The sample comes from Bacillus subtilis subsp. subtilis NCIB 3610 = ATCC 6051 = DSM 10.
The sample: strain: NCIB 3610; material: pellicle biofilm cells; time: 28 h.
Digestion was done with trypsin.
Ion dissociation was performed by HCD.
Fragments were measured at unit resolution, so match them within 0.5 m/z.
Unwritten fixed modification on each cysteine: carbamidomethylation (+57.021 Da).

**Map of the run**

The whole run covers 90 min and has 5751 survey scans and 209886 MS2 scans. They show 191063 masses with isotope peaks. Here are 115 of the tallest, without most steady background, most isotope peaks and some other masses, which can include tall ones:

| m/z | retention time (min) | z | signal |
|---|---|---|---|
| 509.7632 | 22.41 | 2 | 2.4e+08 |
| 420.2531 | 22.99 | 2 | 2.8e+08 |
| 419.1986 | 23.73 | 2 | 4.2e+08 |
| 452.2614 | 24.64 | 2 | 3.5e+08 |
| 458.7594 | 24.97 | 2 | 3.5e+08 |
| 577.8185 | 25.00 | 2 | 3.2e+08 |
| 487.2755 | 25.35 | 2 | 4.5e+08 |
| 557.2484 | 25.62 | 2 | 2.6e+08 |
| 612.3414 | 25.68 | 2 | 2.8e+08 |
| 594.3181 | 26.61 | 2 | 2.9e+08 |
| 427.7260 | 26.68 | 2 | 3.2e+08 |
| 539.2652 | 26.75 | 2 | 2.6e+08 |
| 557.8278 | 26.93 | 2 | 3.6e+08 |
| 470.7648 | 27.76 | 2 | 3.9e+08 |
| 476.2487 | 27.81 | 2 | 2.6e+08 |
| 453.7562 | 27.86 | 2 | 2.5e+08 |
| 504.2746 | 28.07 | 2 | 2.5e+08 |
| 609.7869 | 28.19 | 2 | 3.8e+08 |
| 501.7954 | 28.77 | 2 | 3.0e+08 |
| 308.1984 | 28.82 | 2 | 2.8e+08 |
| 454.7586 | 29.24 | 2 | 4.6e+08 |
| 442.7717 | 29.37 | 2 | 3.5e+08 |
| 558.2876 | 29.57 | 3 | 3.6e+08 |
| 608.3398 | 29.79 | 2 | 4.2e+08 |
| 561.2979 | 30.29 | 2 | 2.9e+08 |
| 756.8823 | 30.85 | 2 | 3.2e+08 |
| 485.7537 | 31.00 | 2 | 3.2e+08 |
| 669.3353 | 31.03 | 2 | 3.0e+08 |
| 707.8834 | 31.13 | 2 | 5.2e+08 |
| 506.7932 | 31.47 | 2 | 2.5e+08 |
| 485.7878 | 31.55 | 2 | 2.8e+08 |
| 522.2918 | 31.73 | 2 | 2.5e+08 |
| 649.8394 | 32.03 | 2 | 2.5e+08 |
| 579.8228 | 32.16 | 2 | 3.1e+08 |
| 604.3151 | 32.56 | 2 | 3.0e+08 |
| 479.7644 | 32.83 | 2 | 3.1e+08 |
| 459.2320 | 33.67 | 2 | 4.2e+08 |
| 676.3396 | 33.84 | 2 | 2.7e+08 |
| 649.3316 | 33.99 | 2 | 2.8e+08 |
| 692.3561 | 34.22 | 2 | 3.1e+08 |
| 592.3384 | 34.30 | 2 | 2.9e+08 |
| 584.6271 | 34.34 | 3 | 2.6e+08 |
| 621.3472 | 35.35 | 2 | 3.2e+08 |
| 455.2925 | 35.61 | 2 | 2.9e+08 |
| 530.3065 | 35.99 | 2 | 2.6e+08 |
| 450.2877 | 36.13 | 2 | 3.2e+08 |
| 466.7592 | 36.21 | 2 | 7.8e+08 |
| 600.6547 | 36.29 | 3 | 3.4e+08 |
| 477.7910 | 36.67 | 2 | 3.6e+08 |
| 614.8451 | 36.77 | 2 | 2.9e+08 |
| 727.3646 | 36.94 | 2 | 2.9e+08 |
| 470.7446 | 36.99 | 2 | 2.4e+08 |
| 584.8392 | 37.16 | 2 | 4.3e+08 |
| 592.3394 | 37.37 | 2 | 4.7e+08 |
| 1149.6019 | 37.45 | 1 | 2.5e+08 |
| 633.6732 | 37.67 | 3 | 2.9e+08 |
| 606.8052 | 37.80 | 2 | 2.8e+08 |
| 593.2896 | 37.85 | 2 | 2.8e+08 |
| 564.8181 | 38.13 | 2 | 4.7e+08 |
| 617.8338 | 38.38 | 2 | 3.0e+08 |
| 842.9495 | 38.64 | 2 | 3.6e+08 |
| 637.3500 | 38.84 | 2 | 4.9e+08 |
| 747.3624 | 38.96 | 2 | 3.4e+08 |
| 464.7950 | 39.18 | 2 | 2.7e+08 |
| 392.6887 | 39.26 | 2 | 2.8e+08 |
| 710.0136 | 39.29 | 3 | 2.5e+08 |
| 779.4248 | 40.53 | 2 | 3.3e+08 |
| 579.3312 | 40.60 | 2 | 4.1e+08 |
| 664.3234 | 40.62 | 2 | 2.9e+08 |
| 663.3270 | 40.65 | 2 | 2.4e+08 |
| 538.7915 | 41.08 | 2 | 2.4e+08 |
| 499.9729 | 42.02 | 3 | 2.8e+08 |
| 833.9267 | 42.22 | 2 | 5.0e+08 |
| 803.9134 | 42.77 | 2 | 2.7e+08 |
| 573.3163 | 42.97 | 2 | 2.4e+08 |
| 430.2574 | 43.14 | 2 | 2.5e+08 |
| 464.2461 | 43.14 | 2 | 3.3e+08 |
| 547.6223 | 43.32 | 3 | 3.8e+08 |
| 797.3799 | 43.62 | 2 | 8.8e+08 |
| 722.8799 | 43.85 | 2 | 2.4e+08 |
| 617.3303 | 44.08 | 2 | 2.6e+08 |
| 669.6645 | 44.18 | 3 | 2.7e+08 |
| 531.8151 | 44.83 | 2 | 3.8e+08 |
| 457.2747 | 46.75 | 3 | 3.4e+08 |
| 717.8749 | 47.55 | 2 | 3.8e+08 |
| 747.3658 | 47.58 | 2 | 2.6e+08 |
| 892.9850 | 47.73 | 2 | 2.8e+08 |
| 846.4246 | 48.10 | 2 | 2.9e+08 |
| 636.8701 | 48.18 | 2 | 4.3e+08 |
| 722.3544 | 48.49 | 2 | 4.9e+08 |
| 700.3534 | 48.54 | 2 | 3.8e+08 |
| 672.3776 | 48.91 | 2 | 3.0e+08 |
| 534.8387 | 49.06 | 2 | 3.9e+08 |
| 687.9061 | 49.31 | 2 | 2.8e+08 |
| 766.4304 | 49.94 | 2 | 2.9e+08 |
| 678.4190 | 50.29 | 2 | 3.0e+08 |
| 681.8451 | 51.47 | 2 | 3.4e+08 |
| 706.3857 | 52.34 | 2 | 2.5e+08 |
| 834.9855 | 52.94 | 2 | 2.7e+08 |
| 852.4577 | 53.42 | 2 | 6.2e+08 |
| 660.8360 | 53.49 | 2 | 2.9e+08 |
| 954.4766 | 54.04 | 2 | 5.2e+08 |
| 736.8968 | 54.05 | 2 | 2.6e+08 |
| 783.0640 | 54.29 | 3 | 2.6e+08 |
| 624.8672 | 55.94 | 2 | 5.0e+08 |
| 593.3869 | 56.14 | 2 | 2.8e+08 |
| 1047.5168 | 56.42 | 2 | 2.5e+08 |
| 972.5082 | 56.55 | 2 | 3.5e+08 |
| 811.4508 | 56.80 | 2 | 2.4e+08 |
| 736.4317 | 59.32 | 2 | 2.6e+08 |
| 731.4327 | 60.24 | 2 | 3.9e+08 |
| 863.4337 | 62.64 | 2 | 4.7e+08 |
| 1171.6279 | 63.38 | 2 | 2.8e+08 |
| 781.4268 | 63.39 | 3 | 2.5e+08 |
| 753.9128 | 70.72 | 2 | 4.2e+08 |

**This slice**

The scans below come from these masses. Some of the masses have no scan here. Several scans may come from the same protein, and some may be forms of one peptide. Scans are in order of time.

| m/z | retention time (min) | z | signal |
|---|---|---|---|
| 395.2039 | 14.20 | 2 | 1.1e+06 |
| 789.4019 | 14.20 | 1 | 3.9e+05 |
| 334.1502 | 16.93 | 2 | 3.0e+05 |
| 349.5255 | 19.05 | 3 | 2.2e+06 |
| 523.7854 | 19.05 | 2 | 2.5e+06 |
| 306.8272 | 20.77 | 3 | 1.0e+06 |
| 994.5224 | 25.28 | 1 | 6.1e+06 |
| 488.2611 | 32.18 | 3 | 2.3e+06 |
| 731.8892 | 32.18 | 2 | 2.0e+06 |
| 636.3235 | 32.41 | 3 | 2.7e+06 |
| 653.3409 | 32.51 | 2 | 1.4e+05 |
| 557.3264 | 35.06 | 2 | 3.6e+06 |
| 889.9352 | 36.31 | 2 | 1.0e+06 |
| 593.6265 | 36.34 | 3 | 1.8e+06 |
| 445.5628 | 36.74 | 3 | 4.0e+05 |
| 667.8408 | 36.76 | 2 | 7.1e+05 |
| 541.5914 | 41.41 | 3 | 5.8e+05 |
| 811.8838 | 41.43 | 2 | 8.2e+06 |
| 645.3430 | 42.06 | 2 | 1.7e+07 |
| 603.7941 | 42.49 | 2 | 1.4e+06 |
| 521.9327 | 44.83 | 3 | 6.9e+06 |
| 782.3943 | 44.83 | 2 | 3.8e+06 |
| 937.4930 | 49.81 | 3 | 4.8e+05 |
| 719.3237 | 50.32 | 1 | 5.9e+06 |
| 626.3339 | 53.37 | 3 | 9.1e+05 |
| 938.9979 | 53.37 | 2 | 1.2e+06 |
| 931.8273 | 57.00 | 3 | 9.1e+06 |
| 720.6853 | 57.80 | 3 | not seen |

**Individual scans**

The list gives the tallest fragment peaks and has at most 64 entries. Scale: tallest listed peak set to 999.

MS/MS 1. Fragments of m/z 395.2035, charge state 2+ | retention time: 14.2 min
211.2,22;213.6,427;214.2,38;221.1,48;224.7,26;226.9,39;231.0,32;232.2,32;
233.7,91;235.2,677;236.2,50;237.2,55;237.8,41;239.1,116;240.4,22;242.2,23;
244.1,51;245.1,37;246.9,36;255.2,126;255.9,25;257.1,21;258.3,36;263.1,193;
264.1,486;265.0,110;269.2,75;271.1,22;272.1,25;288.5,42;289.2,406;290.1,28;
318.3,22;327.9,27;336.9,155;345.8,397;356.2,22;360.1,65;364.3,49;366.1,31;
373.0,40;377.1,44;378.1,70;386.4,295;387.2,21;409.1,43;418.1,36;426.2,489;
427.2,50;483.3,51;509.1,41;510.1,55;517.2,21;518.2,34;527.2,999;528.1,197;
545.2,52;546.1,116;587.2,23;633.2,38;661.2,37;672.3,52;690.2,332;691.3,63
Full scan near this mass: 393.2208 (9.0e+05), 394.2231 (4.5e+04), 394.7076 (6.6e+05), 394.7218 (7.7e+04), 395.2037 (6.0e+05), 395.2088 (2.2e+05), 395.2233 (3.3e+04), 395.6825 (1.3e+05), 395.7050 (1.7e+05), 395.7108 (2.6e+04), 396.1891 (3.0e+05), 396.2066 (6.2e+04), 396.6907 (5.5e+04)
Putative peptide: VYTHGGR (high, 95%)
From: Imidazole glycerol phosphate synthase subunit HisF (hisF, O34727)
Marked peaks: 213.6 y4^2; 232.2 y2; 235.2 a2; 255.2 y5-H2O^2; 263.1 b2; 264.1 y5^2; 271.1 y3-H2O; 272.1 y3-NH3; 289.2 y3; 336.9 y6-H2O^2; 345.8 y6^2; 364.3 b3; 386.4 precursor-H2O^2; 426.2 y4; 427.2 y4 M+1; 483.3 b4-H2O; 527.2 y5; 528.1 y5 M+1; 672.3 y6-H2O; 690.2 y6; 691.3 y6 M+1

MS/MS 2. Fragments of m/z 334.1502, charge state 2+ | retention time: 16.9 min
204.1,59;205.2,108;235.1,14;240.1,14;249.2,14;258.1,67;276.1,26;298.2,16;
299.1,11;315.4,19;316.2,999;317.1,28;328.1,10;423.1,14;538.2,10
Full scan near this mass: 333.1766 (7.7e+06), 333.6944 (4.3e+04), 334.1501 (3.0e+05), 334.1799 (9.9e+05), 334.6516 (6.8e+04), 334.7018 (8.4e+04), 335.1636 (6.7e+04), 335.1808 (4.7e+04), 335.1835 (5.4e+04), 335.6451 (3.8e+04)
Putative peptide: not identified

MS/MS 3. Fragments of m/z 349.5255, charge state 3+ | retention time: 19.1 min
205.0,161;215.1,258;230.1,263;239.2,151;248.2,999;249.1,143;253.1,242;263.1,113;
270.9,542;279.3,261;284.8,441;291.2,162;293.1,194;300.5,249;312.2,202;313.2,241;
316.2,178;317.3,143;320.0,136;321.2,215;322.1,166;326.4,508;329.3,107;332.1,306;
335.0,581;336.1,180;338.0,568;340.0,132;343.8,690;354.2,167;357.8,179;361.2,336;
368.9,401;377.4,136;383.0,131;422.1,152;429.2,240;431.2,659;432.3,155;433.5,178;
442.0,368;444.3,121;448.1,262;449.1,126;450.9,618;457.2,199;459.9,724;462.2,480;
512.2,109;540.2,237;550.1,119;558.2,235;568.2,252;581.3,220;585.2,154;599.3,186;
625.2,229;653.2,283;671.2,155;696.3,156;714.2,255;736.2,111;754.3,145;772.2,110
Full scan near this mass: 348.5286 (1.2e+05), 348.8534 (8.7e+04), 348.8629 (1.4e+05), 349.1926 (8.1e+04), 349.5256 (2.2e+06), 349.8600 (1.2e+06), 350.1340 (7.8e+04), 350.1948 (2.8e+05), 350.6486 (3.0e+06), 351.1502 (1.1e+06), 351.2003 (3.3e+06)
Putative peptide: KGFDHTLTK (very high, 99%)
From: Imidazole glycerol phosphate synthase subunit HisF (hisF, O34727)
Marked peaks: 230.1 y2-H2O; 248.2 y2; 293.1 b5^2; 357.8 y6^2; 361.2 y3; 431.2 y7^2; 448.1 b4; 450.9 b8^2; 459.9 y8^2; 462.2 y4; 585.2 b5; 599.3 y5; 714.2 y6

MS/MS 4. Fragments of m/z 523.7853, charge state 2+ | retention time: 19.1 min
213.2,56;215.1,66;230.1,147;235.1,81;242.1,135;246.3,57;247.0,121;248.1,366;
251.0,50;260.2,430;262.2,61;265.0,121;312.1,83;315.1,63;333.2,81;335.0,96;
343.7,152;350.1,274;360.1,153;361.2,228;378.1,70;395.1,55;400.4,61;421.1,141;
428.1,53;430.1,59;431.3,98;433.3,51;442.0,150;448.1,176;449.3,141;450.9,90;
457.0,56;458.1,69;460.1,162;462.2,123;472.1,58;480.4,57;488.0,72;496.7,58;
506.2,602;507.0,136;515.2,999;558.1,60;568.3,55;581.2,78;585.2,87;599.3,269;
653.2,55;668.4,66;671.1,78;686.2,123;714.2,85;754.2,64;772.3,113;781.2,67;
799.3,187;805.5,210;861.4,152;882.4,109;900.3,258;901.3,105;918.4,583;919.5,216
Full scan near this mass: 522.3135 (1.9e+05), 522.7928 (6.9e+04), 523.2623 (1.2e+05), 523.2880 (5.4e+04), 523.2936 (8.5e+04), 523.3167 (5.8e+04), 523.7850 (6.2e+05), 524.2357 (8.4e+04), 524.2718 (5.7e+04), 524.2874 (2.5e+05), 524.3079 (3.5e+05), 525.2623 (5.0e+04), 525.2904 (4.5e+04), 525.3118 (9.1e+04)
Same neutral mass as scan 3, at another charge and at about the same time. The peaks in common include scan 3's b4, b5, y2, y3, y4, y5, y6 and y7^2.
Putative peptide: KGFDHTLTK (very high, 99%)
From: Imidazole glycerol phosphate synthase subunit HisF (hisF, O34727)
Marked peaks: 248.1 y2; 315.1 b3-H2O; 333.2 b3; 361.2 y3; 430.1 b4-H2O; 431.3 y7^2; 448.1 b4; 450.9 b8^2 or y8-H2O^2; 462.2 y4; 515.2 precursor-H2O^2; 568.3 b5-NH3; 581.2 y5-H2O; 585.2 b5; 599.3 y5; 668.4 b6-H2O; 686.2 b6; 714.2 y6; 799.3 b7; 861.4 y7; 882.4 b8-H2O; 900.3 b8; 901.3 b8 M+1; 918.4 y8; 919.5 y8 M+1

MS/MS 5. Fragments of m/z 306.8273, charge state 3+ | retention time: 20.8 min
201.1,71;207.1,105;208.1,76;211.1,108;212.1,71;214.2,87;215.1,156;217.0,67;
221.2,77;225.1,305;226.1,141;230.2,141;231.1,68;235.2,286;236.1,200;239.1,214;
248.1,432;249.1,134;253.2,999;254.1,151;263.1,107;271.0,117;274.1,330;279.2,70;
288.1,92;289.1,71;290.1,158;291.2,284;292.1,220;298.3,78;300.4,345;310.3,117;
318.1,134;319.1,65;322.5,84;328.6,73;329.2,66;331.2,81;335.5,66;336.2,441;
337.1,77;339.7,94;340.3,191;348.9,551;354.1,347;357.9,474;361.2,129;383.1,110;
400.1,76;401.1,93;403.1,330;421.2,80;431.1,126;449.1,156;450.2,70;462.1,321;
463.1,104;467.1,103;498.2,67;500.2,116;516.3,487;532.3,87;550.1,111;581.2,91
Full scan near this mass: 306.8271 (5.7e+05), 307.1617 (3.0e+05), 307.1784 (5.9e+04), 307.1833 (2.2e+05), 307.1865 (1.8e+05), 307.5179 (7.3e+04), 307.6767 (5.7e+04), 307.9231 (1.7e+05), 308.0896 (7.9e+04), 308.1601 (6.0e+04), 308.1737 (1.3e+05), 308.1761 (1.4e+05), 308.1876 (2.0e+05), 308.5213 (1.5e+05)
Relative to scan 3, this peptide measures about 128.09 Da lighter. Shared peaks include scan 3's y2, y3, y4, y6^2 and y7^2.
Putative peptide: GFDHTLTK (very high, 99%)
From: Imidazole glycerol phosphate synthase subunit HisF (hisF, O34727)
Marked peaks: 248.1 y2; 300.4 y5^2; 336.2 b6^2; 357.9 y6^2; 361.2 y3; 431.1 y7^2; 462.1 y4; 463.1 y4 M+1

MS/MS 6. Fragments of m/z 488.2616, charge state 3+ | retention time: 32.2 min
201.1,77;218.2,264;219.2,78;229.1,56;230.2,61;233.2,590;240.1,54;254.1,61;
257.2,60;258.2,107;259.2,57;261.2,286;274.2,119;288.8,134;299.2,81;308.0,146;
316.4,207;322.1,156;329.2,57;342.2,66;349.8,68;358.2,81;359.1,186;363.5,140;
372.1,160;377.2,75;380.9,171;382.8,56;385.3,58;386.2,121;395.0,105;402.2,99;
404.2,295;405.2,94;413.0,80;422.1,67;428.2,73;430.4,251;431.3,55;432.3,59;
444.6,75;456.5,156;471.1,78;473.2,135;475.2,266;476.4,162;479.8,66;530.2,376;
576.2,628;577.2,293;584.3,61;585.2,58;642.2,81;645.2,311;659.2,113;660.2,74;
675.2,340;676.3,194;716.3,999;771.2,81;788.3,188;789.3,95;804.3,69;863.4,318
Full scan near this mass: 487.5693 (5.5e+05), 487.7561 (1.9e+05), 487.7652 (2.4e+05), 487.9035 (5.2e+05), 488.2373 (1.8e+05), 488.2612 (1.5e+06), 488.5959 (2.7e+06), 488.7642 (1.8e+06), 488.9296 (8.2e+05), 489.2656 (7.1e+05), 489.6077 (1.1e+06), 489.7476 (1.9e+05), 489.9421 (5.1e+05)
Putative peptide: KKTDWEVTAWAK (very high, 99%)
From: Imidazole glycerol phosphate synthase subunit HisF (hisF, O34727)
Marked peaks: 201.1 y2-NH3; 218.2 y2; 240.1 b2-NH3; 257.2 b2; 358.2 b3; 404.2 y3; 405.2 y3 M+1; 473.2 b4; 475.2 y4; 530.2 b9^2; 576.2 y5; 577.2 y5 M+1; 675.2 y6; 676.3 y6 M+1; 788.3 b6; 789.3 b6 M+1; 804.3 y7

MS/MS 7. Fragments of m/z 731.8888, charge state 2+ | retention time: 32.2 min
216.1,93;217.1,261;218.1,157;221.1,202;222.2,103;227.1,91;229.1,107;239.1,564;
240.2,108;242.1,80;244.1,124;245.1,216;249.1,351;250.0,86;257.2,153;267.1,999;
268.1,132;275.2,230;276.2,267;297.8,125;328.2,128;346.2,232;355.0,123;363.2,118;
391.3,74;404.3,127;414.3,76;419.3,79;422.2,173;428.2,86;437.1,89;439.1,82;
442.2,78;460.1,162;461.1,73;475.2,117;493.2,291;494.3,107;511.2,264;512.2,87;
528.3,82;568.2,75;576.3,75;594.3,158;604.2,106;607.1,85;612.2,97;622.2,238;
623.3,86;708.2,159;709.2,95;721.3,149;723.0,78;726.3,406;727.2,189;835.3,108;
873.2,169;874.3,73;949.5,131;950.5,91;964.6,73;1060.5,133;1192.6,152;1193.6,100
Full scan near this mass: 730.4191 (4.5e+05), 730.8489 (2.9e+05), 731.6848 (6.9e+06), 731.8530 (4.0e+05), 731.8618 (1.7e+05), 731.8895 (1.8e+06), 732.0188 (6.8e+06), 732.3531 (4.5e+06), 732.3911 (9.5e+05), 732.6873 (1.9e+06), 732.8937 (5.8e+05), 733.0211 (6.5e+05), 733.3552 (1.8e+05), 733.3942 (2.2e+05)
Same neutral mass as scan 6, at another charge and at about the same time. The peaks in common include that scan's b2, y3, y4 and y5.
Putative peptide: KKTDWEVTAWAK (high, 90%)
From: Imidazole glycerol phosphate synthase subunit HisF (hisF, O34727)
Marked peaks: 229.1 a2; 239.1 b2-H2O; 257.2 b2; 404.3 y3; 475.2 y4; 576.3 y5; 723.0 precursor-H2O^2

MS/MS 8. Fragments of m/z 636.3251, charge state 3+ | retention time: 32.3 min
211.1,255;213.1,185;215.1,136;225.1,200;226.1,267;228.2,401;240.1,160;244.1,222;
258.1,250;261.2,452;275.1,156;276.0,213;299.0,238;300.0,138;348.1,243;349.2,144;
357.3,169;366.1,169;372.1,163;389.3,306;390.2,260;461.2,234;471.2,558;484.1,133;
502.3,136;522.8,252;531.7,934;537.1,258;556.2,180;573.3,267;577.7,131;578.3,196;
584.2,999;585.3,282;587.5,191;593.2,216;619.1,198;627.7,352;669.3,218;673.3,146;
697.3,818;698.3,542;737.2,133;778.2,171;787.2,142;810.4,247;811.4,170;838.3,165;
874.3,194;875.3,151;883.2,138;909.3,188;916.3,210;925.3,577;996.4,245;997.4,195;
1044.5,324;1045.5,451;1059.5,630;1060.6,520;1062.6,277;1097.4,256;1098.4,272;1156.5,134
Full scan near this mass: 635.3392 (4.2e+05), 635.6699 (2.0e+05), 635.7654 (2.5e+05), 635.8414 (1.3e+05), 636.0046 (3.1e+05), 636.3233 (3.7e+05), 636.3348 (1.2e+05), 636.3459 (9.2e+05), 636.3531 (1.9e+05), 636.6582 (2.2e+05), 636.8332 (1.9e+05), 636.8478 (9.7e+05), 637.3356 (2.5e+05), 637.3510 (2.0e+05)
Putative peptide: RGAGEILLTSMDSDGEKK (very high, 99%)
From: Imidazole glycerol phosphate synthase subunit HisF (hisF, O34727)
Marked peaks: 258.1 y2-NH3; 275.1 y2; 461.2 y4; 471.2 b5; 522.8 y14^3; 556.2 b11-H2O^2 or a6; 584.2 b6; 585.3 b6 M+1; 697.3 b7; 778.2 y7; 810.4 b8; 909.3 y8; 996.4 y9; 997.4 y9 M+1; 1097.4 y10

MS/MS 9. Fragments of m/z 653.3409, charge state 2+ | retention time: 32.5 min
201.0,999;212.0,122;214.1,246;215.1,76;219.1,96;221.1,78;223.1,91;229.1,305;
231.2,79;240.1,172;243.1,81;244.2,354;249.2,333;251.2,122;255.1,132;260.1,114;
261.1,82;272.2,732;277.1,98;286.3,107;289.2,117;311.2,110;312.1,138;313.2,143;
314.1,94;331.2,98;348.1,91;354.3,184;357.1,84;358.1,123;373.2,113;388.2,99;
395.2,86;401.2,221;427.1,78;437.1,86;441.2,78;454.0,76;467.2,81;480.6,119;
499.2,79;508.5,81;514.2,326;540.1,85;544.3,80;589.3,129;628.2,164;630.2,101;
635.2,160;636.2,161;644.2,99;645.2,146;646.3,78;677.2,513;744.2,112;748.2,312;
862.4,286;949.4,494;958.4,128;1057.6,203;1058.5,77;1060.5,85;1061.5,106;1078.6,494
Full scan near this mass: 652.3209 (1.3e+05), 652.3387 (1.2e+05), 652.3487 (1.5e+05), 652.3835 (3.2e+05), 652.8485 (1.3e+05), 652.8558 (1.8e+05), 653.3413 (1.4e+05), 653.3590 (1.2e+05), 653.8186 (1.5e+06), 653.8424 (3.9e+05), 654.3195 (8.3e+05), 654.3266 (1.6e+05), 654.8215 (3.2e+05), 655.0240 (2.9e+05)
Putative peptide: TM[Oxidation]VDVVEQVAAK (very high, 99%)
From: Imidazole glycerol phosphate synthase subunit HisF (hisF, O34727)
Marked peaks: 201.0 y2-NH3; 221.1 a2; 231.2 b2-H2O; 249.2 b2; 289.2 y3; 348.1 b3; 388.2 y4; 499.2 y5-NH3; 544.3 b5-H2O; 628.2 y6-NH3; 644.2 precursor-H2O^2; 645.2 y6; 646.3 y6 M+1; 744.2 y7; 958.4 y9; 1057.6 y10; 1058.5 y10 M+1

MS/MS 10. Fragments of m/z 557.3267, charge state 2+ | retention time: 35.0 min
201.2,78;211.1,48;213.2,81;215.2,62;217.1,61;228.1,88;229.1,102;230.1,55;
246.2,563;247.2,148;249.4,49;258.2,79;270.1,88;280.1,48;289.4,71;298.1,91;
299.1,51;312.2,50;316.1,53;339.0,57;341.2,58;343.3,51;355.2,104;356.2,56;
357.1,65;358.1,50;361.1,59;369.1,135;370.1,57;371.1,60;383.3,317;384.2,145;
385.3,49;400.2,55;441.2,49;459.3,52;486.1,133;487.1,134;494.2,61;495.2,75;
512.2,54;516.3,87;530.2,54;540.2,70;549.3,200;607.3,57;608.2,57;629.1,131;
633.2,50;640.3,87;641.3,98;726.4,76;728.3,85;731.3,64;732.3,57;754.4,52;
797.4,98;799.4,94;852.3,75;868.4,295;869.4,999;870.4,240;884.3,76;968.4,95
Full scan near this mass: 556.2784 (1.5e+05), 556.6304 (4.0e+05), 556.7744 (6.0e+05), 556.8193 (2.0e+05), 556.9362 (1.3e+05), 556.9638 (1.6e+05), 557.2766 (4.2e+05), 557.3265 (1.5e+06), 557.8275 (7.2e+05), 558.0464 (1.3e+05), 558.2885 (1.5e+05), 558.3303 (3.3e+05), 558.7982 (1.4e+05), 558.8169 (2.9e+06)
Putative peptide: RIIPCLDVK (high, 95%)
From: Imidazole glycerol phosphate synthase subunit HisF (hisF, O34727)
Marked peaks: 228.1 y2-H2O; 229.1 y2-NH3; 246.2 y2; 270.1 b2; 355.2 a3; 361.1 y3; 383.3 b3; 640.3 b5; 731.3 y6; 868.4 b7

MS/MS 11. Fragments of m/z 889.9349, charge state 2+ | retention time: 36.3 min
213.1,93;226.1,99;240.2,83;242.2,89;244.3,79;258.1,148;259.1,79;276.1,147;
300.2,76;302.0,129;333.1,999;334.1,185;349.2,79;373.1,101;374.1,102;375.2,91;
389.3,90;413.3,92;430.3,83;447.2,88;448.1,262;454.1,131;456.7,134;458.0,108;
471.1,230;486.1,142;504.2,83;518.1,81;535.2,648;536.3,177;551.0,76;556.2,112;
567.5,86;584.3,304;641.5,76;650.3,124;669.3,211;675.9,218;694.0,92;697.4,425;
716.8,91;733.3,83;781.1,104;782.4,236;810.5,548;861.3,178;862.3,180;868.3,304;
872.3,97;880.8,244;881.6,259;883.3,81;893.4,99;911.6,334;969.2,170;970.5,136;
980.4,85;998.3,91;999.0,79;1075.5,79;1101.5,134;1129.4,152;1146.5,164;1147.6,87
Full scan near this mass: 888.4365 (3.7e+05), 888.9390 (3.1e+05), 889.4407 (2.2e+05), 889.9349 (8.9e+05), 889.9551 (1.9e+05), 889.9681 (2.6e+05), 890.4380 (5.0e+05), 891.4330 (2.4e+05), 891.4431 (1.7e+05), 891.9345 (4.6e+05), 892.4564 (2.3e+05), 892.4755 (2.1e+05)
Relative to scan 8, the neutral mass is about 128.10 Da lighter. The peaks in common include scan 8's b5, b6, b7 and b8. Shifted by that mass: scan 8's y4 to 333.1 (y3 here), y7 to 650.3 (y6 here), y8 to 781.1 (y7 here), y9 to 868.3 (y8 here), y10 to 969.2 (y9 here).
Putative peptide: RGAGEILLTSMDSDGEK (very high, 99%)
From: Imidazole glycerol phosphate synthase subunit HisF (hisF, O34727)
Marked peaks: 258.1 y2-H2O; 276.1 y2; 333.1 y3; 448.1 y4; 454.1 b5-NH3; 471.1 b5; 535.2 y5; 536.3 y5 M+1; 556.2 a6; 584.3 b6; 650.3 y6; 669.3 a7; 697.4 b7; 781.1 y7; 810.5 b8; 868.3 y8; 880.8 precursor-H2O^2; 893.4 b9-H2O; 911.6 b9; 969.2 y9; 980.4 b10-H2O

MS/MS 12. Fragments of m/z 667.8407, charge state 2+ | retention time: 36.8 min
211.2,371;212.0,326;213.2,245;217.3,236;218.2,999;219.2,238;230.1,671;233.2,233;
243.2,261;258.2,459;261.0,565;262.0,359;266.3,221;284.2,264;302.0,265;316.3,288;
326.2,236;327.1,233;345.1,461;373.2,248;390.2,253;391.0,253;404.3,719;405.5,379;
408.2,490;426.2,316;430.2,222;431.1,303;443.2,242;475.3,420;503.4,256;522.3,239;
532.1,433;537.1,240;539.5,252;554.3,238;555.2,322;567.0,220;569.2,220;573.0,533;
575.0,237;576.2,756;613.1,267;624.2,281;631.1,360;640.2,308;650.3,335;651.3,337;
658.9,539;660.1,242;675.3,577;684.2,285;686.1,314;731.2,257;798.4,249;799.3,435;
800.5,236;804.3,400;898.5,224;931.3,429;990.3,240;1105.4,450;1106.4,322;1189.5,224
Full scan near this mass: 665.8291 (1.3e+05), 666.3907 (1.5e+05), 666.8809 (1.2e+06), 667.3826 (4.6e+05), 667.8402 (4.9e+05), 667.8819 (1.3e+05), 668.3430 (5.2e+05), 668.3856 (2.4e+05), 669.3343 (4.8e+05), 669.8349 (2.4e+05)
Against scan 6, the neutral mass is about 128.10 Da lighter. Recurring here: scan 6's y2, y3, y4, y5, y6 and y7. Moved by the same mass: that scan's b3 to 230.1 (b2 here), b4 to 345.1 (b3 here).
Putative peptide: KTDWEVTAWAK (very high, 99%)
From: Imidazole glycerol phosphate synthase subunit HisF (hisF, O34727)
Marked peaks: 218.2 y2; 230.1 b2; 345.1 b3; 404.3 y3; 475.3 y4; 576.2 y5; 658.9 precursor-H2O^2; 675.3 y6; 804.3 y7; 931.3 b8; 990.3 y8; 1105.4 y9; 1106.4 y9 M+1; 1189.5 y10-NH3

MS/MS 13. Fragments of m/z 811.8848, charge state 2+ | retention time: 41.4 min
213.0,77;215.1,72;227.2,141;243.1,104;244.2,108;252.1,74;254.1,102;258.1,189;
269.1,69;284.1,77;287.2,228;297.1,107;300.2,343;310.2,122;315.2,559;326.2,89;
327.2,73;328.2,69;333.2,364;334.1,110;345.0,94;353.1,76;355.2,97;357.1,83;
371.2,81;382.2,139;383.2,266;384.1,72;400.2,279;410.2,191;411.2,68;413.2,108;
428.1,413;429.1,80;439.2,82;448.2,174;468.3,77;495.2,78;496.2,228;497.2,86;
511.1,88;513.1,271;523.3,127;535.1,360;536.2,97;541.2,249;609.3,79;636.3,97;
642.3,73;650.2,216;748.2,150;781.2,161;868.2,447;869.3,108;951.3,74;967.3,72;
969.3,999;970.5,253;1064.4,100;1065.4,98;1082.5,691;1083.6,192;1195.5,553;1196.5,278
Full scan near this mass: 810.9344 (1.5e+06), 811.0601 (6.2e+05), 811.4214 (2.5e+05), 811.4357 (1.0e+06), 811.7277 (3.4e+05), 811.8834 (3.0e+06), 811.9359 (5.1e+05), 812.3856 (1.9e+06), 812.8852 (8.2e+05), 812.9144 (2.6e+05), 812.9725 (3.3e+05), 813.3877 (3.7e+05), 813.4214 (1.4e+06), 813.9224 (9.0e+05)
Against scan 11, this peptide measures about 156.10 Da lighter. The peaks in common include scan 11's y3, y4, y5, y6, y7, y8 and y9. Shifted by that mass: that scan's b5 to 315.2 (b4 here), b6 to 428.1 (b5 here), b7 to 541.2 (b6 here).
Putative peptide: GAGEILLTSMDSDGEK (very high, 99%)
From: Imidazole glycerol phosphate synthase subunit HisF (hisF, O34727)
Marked peaks: 258.1 y2-H2O; 297.1 b4-H2O; 315.2 b4; 333.2 y3; 400.2 a5; 410.2 b5-H2O; 411.2 b5-H2O M+1; 428.1 b5; 429.1 b5 M+1; 448.2 y4; 513.1 a6; 523.3 b6-H2O; 535.1 y5; 536.2 y5 M+1; 541.2 b6; 636.3 b7-H2O; 650.2 y6; 781.2 y7; 868.2 y8; 869.3 y8 M+1; 951.3 y9-H2O; 969.3 y9; 1064.4 y10-H2O; 1082.5 y10; 1083.6 y10 M+1; 1195.5 y11; 1196.5 y11 M+1

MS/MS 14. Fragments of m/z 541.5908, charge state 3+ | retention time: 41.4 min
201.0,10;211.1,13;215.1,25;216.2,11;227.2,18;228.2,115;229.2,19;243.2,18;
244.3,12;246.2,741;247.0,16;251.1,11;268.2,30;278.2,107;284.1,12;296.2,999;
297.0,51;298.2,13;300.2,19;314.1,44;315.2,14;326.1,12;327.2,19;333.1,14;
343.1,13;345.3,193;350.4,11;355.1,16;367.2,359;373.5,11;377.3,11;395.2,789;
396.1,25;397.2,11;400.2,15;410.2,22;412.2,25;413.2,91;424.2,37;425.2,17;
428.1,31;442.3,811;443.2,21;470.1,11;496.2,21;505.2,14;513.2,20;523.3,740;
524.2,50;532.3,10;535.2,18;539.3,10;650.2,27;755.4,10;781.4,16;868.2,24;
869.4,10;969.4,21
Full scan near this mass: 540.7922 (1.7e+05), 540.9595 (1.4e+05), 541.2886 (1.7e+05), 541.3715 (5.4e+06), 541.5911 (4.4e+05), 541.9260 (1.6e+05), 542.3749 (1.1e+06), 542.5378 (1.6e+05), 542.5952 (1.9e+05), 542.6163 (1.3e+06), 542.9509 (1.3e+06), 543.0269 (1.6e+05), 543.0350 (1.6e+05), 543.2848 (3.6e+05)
The same neutral mass as scan 13, in a different charge state and at about the same time. The peaks in common include scan 13's b5, y6, y8 and y9.
Putative peptide: GAGEILLTSMDSDGEK (high, 90%)
From: Imidazole glycerol phosphate synthase subunit HisF (hisF, O34727)
Marked peaks: 268.2 y5^2; 410.2 b5-H2O; 413.2 b9-H2O^2 or b9-NH3^2; 428.1 b5; 513.2 a6; 523.3 b6-H2O; 524.2 b6-H2O M+1; 650.2 y6; 868.2 y8; 869.4 y8 M+1; 969.4 y9

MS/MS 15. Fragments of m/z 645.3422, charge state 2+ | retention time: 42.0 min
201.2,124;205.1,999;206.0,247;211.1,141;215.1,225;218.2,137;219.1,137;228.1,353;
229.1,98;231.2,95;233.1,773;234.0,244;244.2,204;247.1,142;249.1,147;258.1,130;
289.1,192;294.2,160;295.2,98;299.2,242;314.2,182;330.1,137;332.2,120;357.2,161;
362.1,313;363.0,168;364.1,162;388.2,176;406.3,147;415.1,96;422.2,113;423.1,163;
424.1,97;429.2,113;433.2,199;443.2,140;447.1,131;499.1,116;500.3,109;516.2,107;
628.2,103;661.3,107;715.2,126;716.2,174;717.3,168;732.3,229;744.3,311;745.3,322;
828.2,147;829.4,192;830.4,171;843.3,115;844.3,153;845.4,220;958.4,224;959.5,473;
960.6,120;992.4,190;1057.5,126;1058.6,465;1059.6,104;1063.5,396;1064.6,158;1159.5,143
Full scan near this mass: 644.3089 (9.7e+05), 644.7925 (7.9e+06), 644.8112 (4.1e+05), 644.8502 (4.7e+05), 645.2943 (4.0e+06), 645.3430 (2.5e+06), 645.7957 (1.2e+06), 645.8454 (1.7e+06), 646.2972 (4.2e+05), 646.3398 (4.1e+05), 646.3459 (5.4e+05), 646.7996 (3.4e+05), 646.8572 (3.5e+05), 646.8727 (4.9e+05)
Compared with scan 9, this peptide measures about 16.00 Da lighter. The peaks in common include that scan's y3, y4, y7, y9 and y10. Shifted by that mass: scan 9's b2 to 233.1, b3 to 332.2.
Putative peptide: TMVDVVEQVAAK (very high, 99%)
From: Imidazole glycerol phosphate synthase subunit HisF (hisF, O34727)
Marked peaks: 205.1 a2; 218.2 y2; 233.1 b2; 289.1 y3; 314.2 b3-H2O or y6-H2O^2; 332.2 b3; 388.2 y4; 422.2 y8^2; 447.1 b4; 516.2 y5; 744.3 y7; 843.3 y8; 958.4 y9; 1057.5 y10

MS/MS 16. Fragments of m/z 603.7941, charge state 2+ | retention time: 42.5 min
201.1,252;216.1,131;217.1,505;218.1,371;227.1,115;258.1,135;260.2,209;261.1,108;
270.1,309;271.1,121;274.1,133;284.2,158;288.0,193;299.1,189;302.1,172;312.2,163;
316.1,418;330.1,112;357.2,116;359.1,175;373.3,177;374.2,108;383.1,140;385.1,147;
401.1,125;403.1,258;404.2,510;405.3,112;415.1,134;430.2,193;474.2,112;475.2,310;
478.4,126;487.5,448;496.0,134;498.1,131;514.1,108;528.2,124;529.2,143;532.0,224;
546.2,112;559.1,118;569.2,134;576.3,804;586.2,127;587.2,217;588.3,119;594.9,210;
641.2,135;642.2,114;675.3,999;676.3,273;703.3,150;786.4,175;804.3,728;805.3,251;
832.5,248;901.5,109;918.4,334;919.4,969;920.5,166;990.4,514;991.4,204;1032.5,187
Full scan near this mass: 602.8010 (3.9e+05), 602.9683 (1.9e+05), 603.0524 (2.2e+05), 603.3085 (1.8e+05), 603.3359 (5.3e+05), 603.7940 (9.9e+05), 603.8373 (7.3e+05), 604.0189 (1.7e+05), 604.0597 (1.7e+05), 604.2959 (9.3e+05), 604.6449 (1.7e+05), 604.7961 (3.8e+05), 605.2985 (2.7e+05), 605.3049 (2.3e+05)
Relative to scan 12, the neutral mass is about 128.09 Da lighter. Shared peaks include that scan's y3, y4, y5, y6, y7 and y8. Shifted by that mass: scan 12's b3 to 217.1 (b2 here).
Putative peptide: TDWEVTAWAK (very high, 99%)
From: Imidazole glycerol phosphate synthase subunit HisF (hisF, O34727)
Marked peaks: 217.1 b2; 385.1 b3-H2O; 403.1 b3; 404.2 y3; 405.3 y3 M+1; 475.2 y4; 514.1 b4-H2O; 576.3 y5; 594.9 precursor-H2O^2; 675.3 y6; 676.3 y6 M+1; 786.4 y7-H2O; 804.3 y7; 805.3 y7 M+1; 990.4 y8; 991.4 y8 M+1

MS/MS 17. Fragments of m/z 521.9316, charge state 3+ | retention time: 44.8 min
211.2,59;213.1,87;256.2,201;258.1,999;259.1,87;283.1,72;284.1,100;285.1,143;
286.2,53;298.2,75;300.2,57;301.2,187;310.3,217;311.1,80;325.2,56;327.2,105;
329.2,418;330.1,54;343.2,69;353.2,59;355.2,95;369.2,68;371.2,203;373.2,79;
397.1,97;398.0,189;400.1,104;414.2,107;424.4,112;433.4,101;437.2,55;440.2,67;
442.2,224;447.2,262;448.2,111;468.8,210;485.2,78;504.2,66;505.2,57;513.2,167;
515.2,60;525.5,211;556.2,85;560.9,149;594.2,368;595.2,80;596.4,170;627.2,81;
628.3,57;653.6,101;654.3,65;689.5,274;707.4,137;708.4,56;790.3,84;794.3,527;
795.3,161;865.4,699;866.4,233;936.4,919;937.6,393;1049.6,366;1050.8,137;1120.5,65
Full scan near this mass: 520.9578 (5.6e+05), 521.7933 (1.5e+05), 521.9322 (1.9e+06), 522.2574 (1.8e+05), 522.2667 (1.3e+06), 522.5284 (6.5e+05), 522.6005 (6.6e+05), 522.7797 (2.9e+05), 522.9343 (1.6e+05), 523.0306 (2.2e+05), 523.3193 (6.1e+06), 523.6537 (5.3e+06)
Putative peptide: GEADAALAASIFHYK (very high, 99%)
From: Imidazole glycerol phosphate synthase subunit HisF (hisF, O34727)
Marked peaks: 258.1 b3; 310.3 y2; 355.2 b4-H2O; 373.2 b4; 398.0 y11^3 or y6^2; 424.4 y7-H2O^2; 433.4 y7^2; 447.2 y3; 468.8 y8^2; 515.2 b6; 525.5 y9^2; 560.9 y10^2; 594.2 y4; 595.2 y4 M+1; 596.4 y11^2; 689.5 y13^2; 707.4 y5; 708.4 y5 M+1; 794.3 y6; 795.3 y6 M+1; 865.4 y7; 866.4 y7 M+1; 936.4 y8; 937.6 y8 M+1; 1049.6 y9; 1050.8 y9 M+1; 1120.5 y10

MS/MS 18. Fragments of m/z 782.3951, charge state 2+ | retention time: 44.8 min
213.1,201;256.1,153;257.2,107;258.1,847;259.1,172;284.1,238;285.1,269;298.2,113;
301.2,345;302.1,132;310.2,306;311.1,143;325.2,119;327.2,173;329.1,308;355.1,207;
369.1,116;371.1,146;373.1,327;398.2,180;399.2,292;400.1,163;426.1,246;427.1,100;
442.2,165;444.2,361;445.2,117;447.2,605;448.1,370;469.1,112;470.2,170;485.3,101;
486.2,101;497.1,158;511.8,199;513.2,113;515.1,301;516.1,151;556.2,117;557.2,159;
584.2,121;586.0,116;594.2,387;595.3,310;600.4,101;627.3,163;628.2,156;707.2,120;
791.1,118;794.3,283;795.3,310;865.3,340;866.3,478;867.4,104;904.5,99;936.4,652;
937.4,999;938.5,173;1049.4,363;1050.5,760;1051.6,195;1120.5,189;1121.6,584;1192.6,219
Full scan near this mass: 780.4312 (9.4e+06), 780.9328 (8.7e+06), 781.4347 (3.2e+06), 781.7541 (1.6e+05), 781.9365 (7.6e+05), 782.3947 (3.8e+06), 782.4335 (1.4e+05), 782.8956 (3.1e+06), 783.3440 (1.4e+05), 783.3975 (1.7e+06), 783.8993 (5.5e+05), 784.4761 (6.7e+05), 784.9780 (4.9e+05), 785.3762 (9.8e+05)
The same neutral mass as scan 17, in a different charge state and at about the same time. The peaks in common include scan 17's y3, y4, y5, y6, y7, y8, y9 and y10.
Putative peptide: GEADAALAASIFHYK (very high, 99%)
From: Imidazole glycerol phosphate synthase subunit HisF (hisF, O34727)
Marked peaks: 258.1 b3; 310.2 y2; 355.1 b4-H2O; 373.1 b4; 426.1 b5-H2O; 444.2 b5; 445.2 b5 M+1; 447.2 y3; 497.1 b6-H2O; 515.1 b6; 594.2 y4; 707.2 y5; 794.3 y6; 865.3 y7; 936.4 y8; 1049.4 y9; 1120.5 y10

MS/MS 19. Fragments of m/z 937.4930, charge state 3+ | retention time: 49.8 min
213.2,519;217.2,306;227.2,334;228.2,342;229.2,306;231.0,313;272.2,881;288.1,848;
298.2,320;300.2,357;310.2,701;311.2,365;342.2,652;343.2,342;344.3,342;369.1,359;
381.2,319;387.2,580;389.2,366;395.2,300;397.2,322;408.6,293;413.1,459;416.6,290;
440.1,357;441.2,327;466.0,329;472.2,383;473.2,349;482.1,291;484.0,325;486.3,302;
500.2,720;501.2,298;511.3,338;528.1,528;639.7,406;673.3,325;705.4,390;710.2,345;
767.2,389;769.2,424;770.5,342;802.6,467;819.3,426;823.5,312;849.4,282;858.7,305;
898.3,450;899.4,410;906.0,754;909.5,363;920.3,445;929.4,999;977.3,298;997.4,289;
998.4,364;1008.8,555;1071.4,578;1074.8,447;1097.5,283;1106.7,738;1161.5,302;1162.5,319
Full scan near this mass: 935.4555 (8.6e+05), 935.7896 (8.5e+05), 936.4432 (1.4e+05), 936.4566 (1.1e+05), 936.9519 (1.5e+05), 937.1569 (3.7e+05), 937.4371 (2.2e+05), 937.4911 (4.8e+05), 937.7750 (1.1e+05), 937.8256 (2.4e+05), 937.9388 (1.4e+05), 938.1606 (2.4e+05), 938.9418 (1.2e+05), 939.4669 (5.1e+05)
Putative peptide: LVSEAVPVPVIASGGAGNAQHM[Oxidation]LEAFTK at M+1 (low, 55%); alternatively LVSEAVPVPVIASGGAGN[Deamidated]AQHM[Oxidation]LEAFTK (very low, 5%)
From: Imidazole glycerol phosphate synthase subunit HisF (hisF, O34727), if the peptide is right
Marked peaks, taking the likeliest candidate: 213.2 b2; 272.2 a3; 300.2 b3; 395.2 y3; 466.0 y4; 482.1 b5-H2O; 500.2 b5; 501.2 b5 M+1; 909.5 b20^2; 1097.5 y22-H2O^2 or y22-NH3^2

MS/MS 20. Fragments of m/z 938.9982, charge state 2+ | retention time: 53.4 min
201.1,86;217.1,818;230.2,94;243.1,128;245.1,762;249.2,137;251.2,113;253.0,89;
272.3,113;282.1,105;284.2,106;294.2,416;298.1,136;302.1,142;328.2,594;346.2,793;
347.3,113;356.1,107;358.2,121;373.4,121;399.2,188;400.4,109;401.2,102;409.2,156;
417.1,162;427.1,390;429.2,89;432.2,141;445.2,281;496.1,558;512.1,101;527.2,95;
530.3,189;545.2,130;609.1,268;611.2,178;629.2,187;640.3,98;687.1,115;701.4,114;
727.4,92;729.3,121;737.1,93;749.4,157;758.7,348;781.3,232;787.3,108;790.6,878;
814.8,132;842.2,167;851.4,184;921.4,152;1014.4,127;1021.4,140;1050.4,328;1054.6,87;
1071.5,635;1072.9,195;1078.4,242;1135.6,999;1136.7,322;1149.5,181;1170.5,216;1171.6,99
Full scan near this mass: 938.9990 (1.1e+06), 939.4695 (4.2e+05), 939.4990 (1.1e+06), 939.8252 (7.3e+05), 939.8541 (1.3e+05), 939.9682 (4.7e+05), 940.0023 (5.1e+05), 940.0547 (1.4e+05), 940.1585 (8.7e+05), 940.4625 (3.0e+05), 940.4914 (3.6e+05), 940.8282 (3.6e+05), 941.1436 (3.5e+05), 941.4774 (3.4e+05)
Putative peptide: LAIPFTVGGGINQLSDM[Oxidation]K (very high, 99%)
From: Imidazole glycerol phosphate synthase subunit HisF (hisF, O34727)
Marked peaks: 294.2 y2; 298.1 b3; 409.2 y3; 496.1 y4; 609.1 y5; 737.1 y6; 781.3 b8-H2O or y15-H2O^2; 790.6 y15^2; 851.4 y7; 1021.4 y9; 1078.4 y10; 1135.6 y11; 1136.7 y11 M+1

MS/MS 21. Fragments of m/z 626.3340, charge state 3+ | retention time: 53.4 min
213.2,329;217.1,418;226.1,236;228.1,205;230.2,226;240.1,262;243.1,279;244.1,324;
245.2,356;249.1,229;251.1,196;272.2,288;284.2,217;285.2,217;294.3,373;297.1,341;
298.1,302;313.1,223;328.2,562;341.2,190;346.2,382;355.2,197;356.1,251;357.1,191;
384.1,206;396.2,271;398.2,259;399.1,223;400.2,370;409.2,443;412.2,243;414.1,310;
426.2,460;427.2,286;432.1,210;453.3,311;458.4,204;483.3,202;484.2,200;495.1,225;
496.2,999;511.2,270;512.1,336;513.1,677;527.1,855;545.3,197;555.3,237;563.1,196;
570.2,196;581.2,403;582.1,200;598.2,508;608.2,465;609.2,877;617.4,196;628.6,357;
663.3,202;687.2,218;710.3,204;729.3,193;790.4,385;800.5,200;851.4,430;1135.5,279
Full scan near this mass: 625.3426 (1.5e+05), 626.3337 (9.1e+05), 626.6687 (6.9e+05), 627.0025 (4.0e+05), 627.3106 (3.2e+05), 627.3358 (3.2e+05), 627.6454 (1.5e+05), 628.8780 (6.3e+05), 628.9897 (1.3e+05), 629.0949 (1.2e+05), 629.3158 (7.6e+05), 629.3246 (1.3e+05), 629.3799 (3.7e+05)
The same neutral mass as scan 20, in a different charge state and at about the same time. Shared peaks include scan 20's y2, y3, y4, y5, y7, y11 and y15^2.
Putative peptide: LAIPFTVGGGINQLSDM[Oxidation]K (very high, 99%)
From: Imidazole glycerol phosphate synthase subunit HisF (hisF, O34727)
Marked peaks: 294.3 y2; 409.2 y3; 426.2 y7^2; 496.2 y4; 511.2 y9^2; 609.2 y5; 790.4 y15^2; 851.4 y7; 1135.5 y11

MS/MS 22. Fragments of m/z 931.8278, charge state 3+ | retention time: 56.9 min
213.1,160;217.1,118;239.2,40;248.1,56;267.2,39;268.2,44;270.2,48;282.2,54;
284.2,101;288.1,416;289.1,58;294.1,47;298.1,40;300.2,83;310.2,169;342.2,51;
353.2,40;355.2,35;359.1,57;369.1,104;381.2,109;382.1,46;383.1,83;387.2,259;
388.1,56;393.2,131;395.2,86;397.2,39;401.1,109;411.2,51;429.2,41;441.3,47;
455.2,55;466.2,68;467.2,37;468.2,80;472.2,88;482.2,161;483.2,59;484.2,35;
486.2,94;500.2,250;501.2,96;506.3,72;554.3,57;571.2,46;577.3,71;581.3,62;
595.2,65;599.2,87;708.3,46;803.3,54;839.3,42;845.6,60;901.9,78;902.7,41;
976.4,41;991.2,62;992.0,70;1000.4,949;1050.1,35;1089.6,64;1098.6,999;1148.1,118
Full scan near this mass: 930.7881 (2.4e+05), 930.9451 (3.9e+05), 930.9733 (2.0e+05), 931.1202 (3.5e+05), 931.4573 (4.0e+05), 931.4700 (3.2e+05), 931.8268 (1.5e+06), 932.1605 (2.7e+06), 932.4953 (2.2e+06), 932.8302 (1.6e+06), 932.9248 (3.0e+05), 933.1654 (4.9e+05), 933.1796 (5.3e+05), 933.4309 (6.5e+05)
Putative peptide: LVSEAVPVPVIASGGAGNAQHMLEAFTK (very high, 99%)
From: Imidazole glycerol phosphate synthase subunit HisF (hisF, O34727)
Marked peaks: 213.1 b2; 248.1 y2; 282.2 b3-H2O; 298.1 y5^2; 300.2 b3; 395.2 y3; 401.1 a4; 411.2 b4-H2O; 429.2 b4; 466.2 y4; 472.2 a5; 482.2 b5-H2O; 483.2 b5-H2O M+1; 500.2 b5; 501.2 b5 M+1; 577.3 y5-H2O; 581.3 b6-H2O; 595.2 y5; 599.2 b6; 708.3 y6; 901.9 y18^2; 976.4 y8; 1000.4 y20^2

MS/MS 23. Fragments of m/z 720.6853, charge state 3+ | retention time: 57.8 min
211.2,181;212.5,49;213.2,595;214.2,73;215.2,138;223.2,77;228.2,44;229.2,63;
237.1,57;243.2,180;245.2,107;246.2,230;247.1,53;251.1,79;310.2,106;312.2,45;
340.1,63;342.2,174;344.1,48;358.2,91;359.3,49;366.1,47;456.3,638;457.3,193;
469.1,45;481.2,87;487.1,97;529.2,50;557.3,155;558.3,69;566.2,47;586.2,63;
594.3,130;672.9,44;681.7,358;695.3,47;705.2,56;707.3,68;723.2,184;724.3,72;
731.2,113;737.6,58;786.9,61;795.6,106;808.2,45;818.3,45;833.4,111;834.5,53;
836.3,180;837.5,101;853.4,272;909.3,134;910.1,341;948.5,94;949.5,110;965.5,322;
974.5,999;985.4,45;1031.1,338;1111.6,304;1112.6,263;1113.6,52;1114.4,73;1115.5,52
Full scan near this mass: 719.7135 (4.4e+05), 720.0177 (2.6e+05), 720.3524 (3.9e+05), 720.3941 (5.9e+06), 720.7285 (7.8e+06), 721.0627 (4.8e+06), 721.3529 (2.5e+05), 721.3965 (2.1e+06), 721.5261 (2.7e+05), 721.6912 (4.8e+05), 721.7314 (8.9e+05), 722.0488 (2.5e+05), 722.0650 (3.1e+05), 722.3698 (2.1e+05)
Putative peptide: no reliable match

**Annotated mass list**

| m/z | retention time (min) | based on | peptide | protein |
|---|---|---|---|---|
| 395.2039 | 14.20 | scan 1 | VYTHGGR | hisF |
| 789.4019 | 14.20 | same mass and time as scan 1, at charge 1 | VYTHGGR | hisF |
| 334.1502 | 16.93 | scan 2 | unlabelled | - |
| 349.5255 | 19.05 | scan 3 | KGFDHTLTK | hisF |
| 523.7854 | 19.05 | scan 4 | KGFDHTLTK | hisF |
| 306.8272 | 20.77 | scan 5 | GFDHTLTK | hisF |
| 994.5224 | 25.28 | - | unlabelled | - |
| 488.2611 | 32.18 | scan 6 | KKTDWEVTAWAK | hisF |
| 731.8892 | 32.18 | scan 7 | KKTDWEVTAWAK | hisF |
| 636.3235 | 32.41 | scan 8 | RGAGEILLTSMDSDGEKK | hisF |
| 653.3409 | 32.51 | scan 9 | TM[Oxidation]VDVVEQVAAK | hisF |
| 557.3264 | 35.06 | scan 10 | RIIPCLDVK | hisF |
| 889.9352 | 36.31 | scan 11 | RGAGEILLTSMDSDGEK | hisF |
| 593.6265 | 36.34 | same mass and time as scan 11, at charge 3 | RGAGEILLTSMDSDGEK | hisF |
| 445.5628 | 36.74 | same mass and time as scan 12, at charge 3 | KTDWEVTAWAK | hisF |
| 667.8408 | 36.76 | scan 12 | KTDWEVTAWAK | hisF |
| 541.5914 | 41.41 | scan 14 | GAGEILLTSMDSDGEK | hisF |
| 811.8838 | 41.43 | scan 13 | GAGEILLTSMDSDGEK | hisF |
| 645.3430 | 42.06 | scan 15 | TMVDVVEQVAAK | hisF |
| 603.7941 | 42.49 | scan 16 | TDWEVTAWAK | hisF |
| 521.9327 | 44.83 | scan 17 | GEADAALAASIFHYK | hisF |
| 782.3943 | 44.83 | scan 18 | GEADAALAASIFHYK | hisF |
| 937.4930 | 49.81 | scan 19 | LVSEAVPVPVIASGGAGNAQHM[Oxidation]LEAFTK at M+1 (uncertain) | hisF, if the peptide is right |
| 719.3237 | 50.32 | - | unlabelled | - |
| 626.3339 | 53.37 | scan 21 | LAIPFTVGGGINQLSDM[Oxidation]K | hisF |
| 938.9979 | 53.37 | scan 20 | LAIPFTVGGGINQLSDM[Oxidation]K | hisF |
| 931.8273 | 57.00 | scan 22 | LVSEAVPVPVIASGGAGNAQHMLEAFTK | hisF |
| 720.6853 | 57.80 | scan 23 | unlabelled | - |

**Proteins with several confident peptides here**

- Scans 1, 3, 4, 5, 6, 7, 8, 9, 10, 11, 12, 13, 14, 15, 16, 17, 18, 20, 21 and 22: 14 peptides of Imidazole glycerol phosphate synthase subunit HisF (hisF, O34727). These scans cover residues 5-13, 61-90, 142-160 and 165-233 of its 252 residues. Scan 19 may belong here too.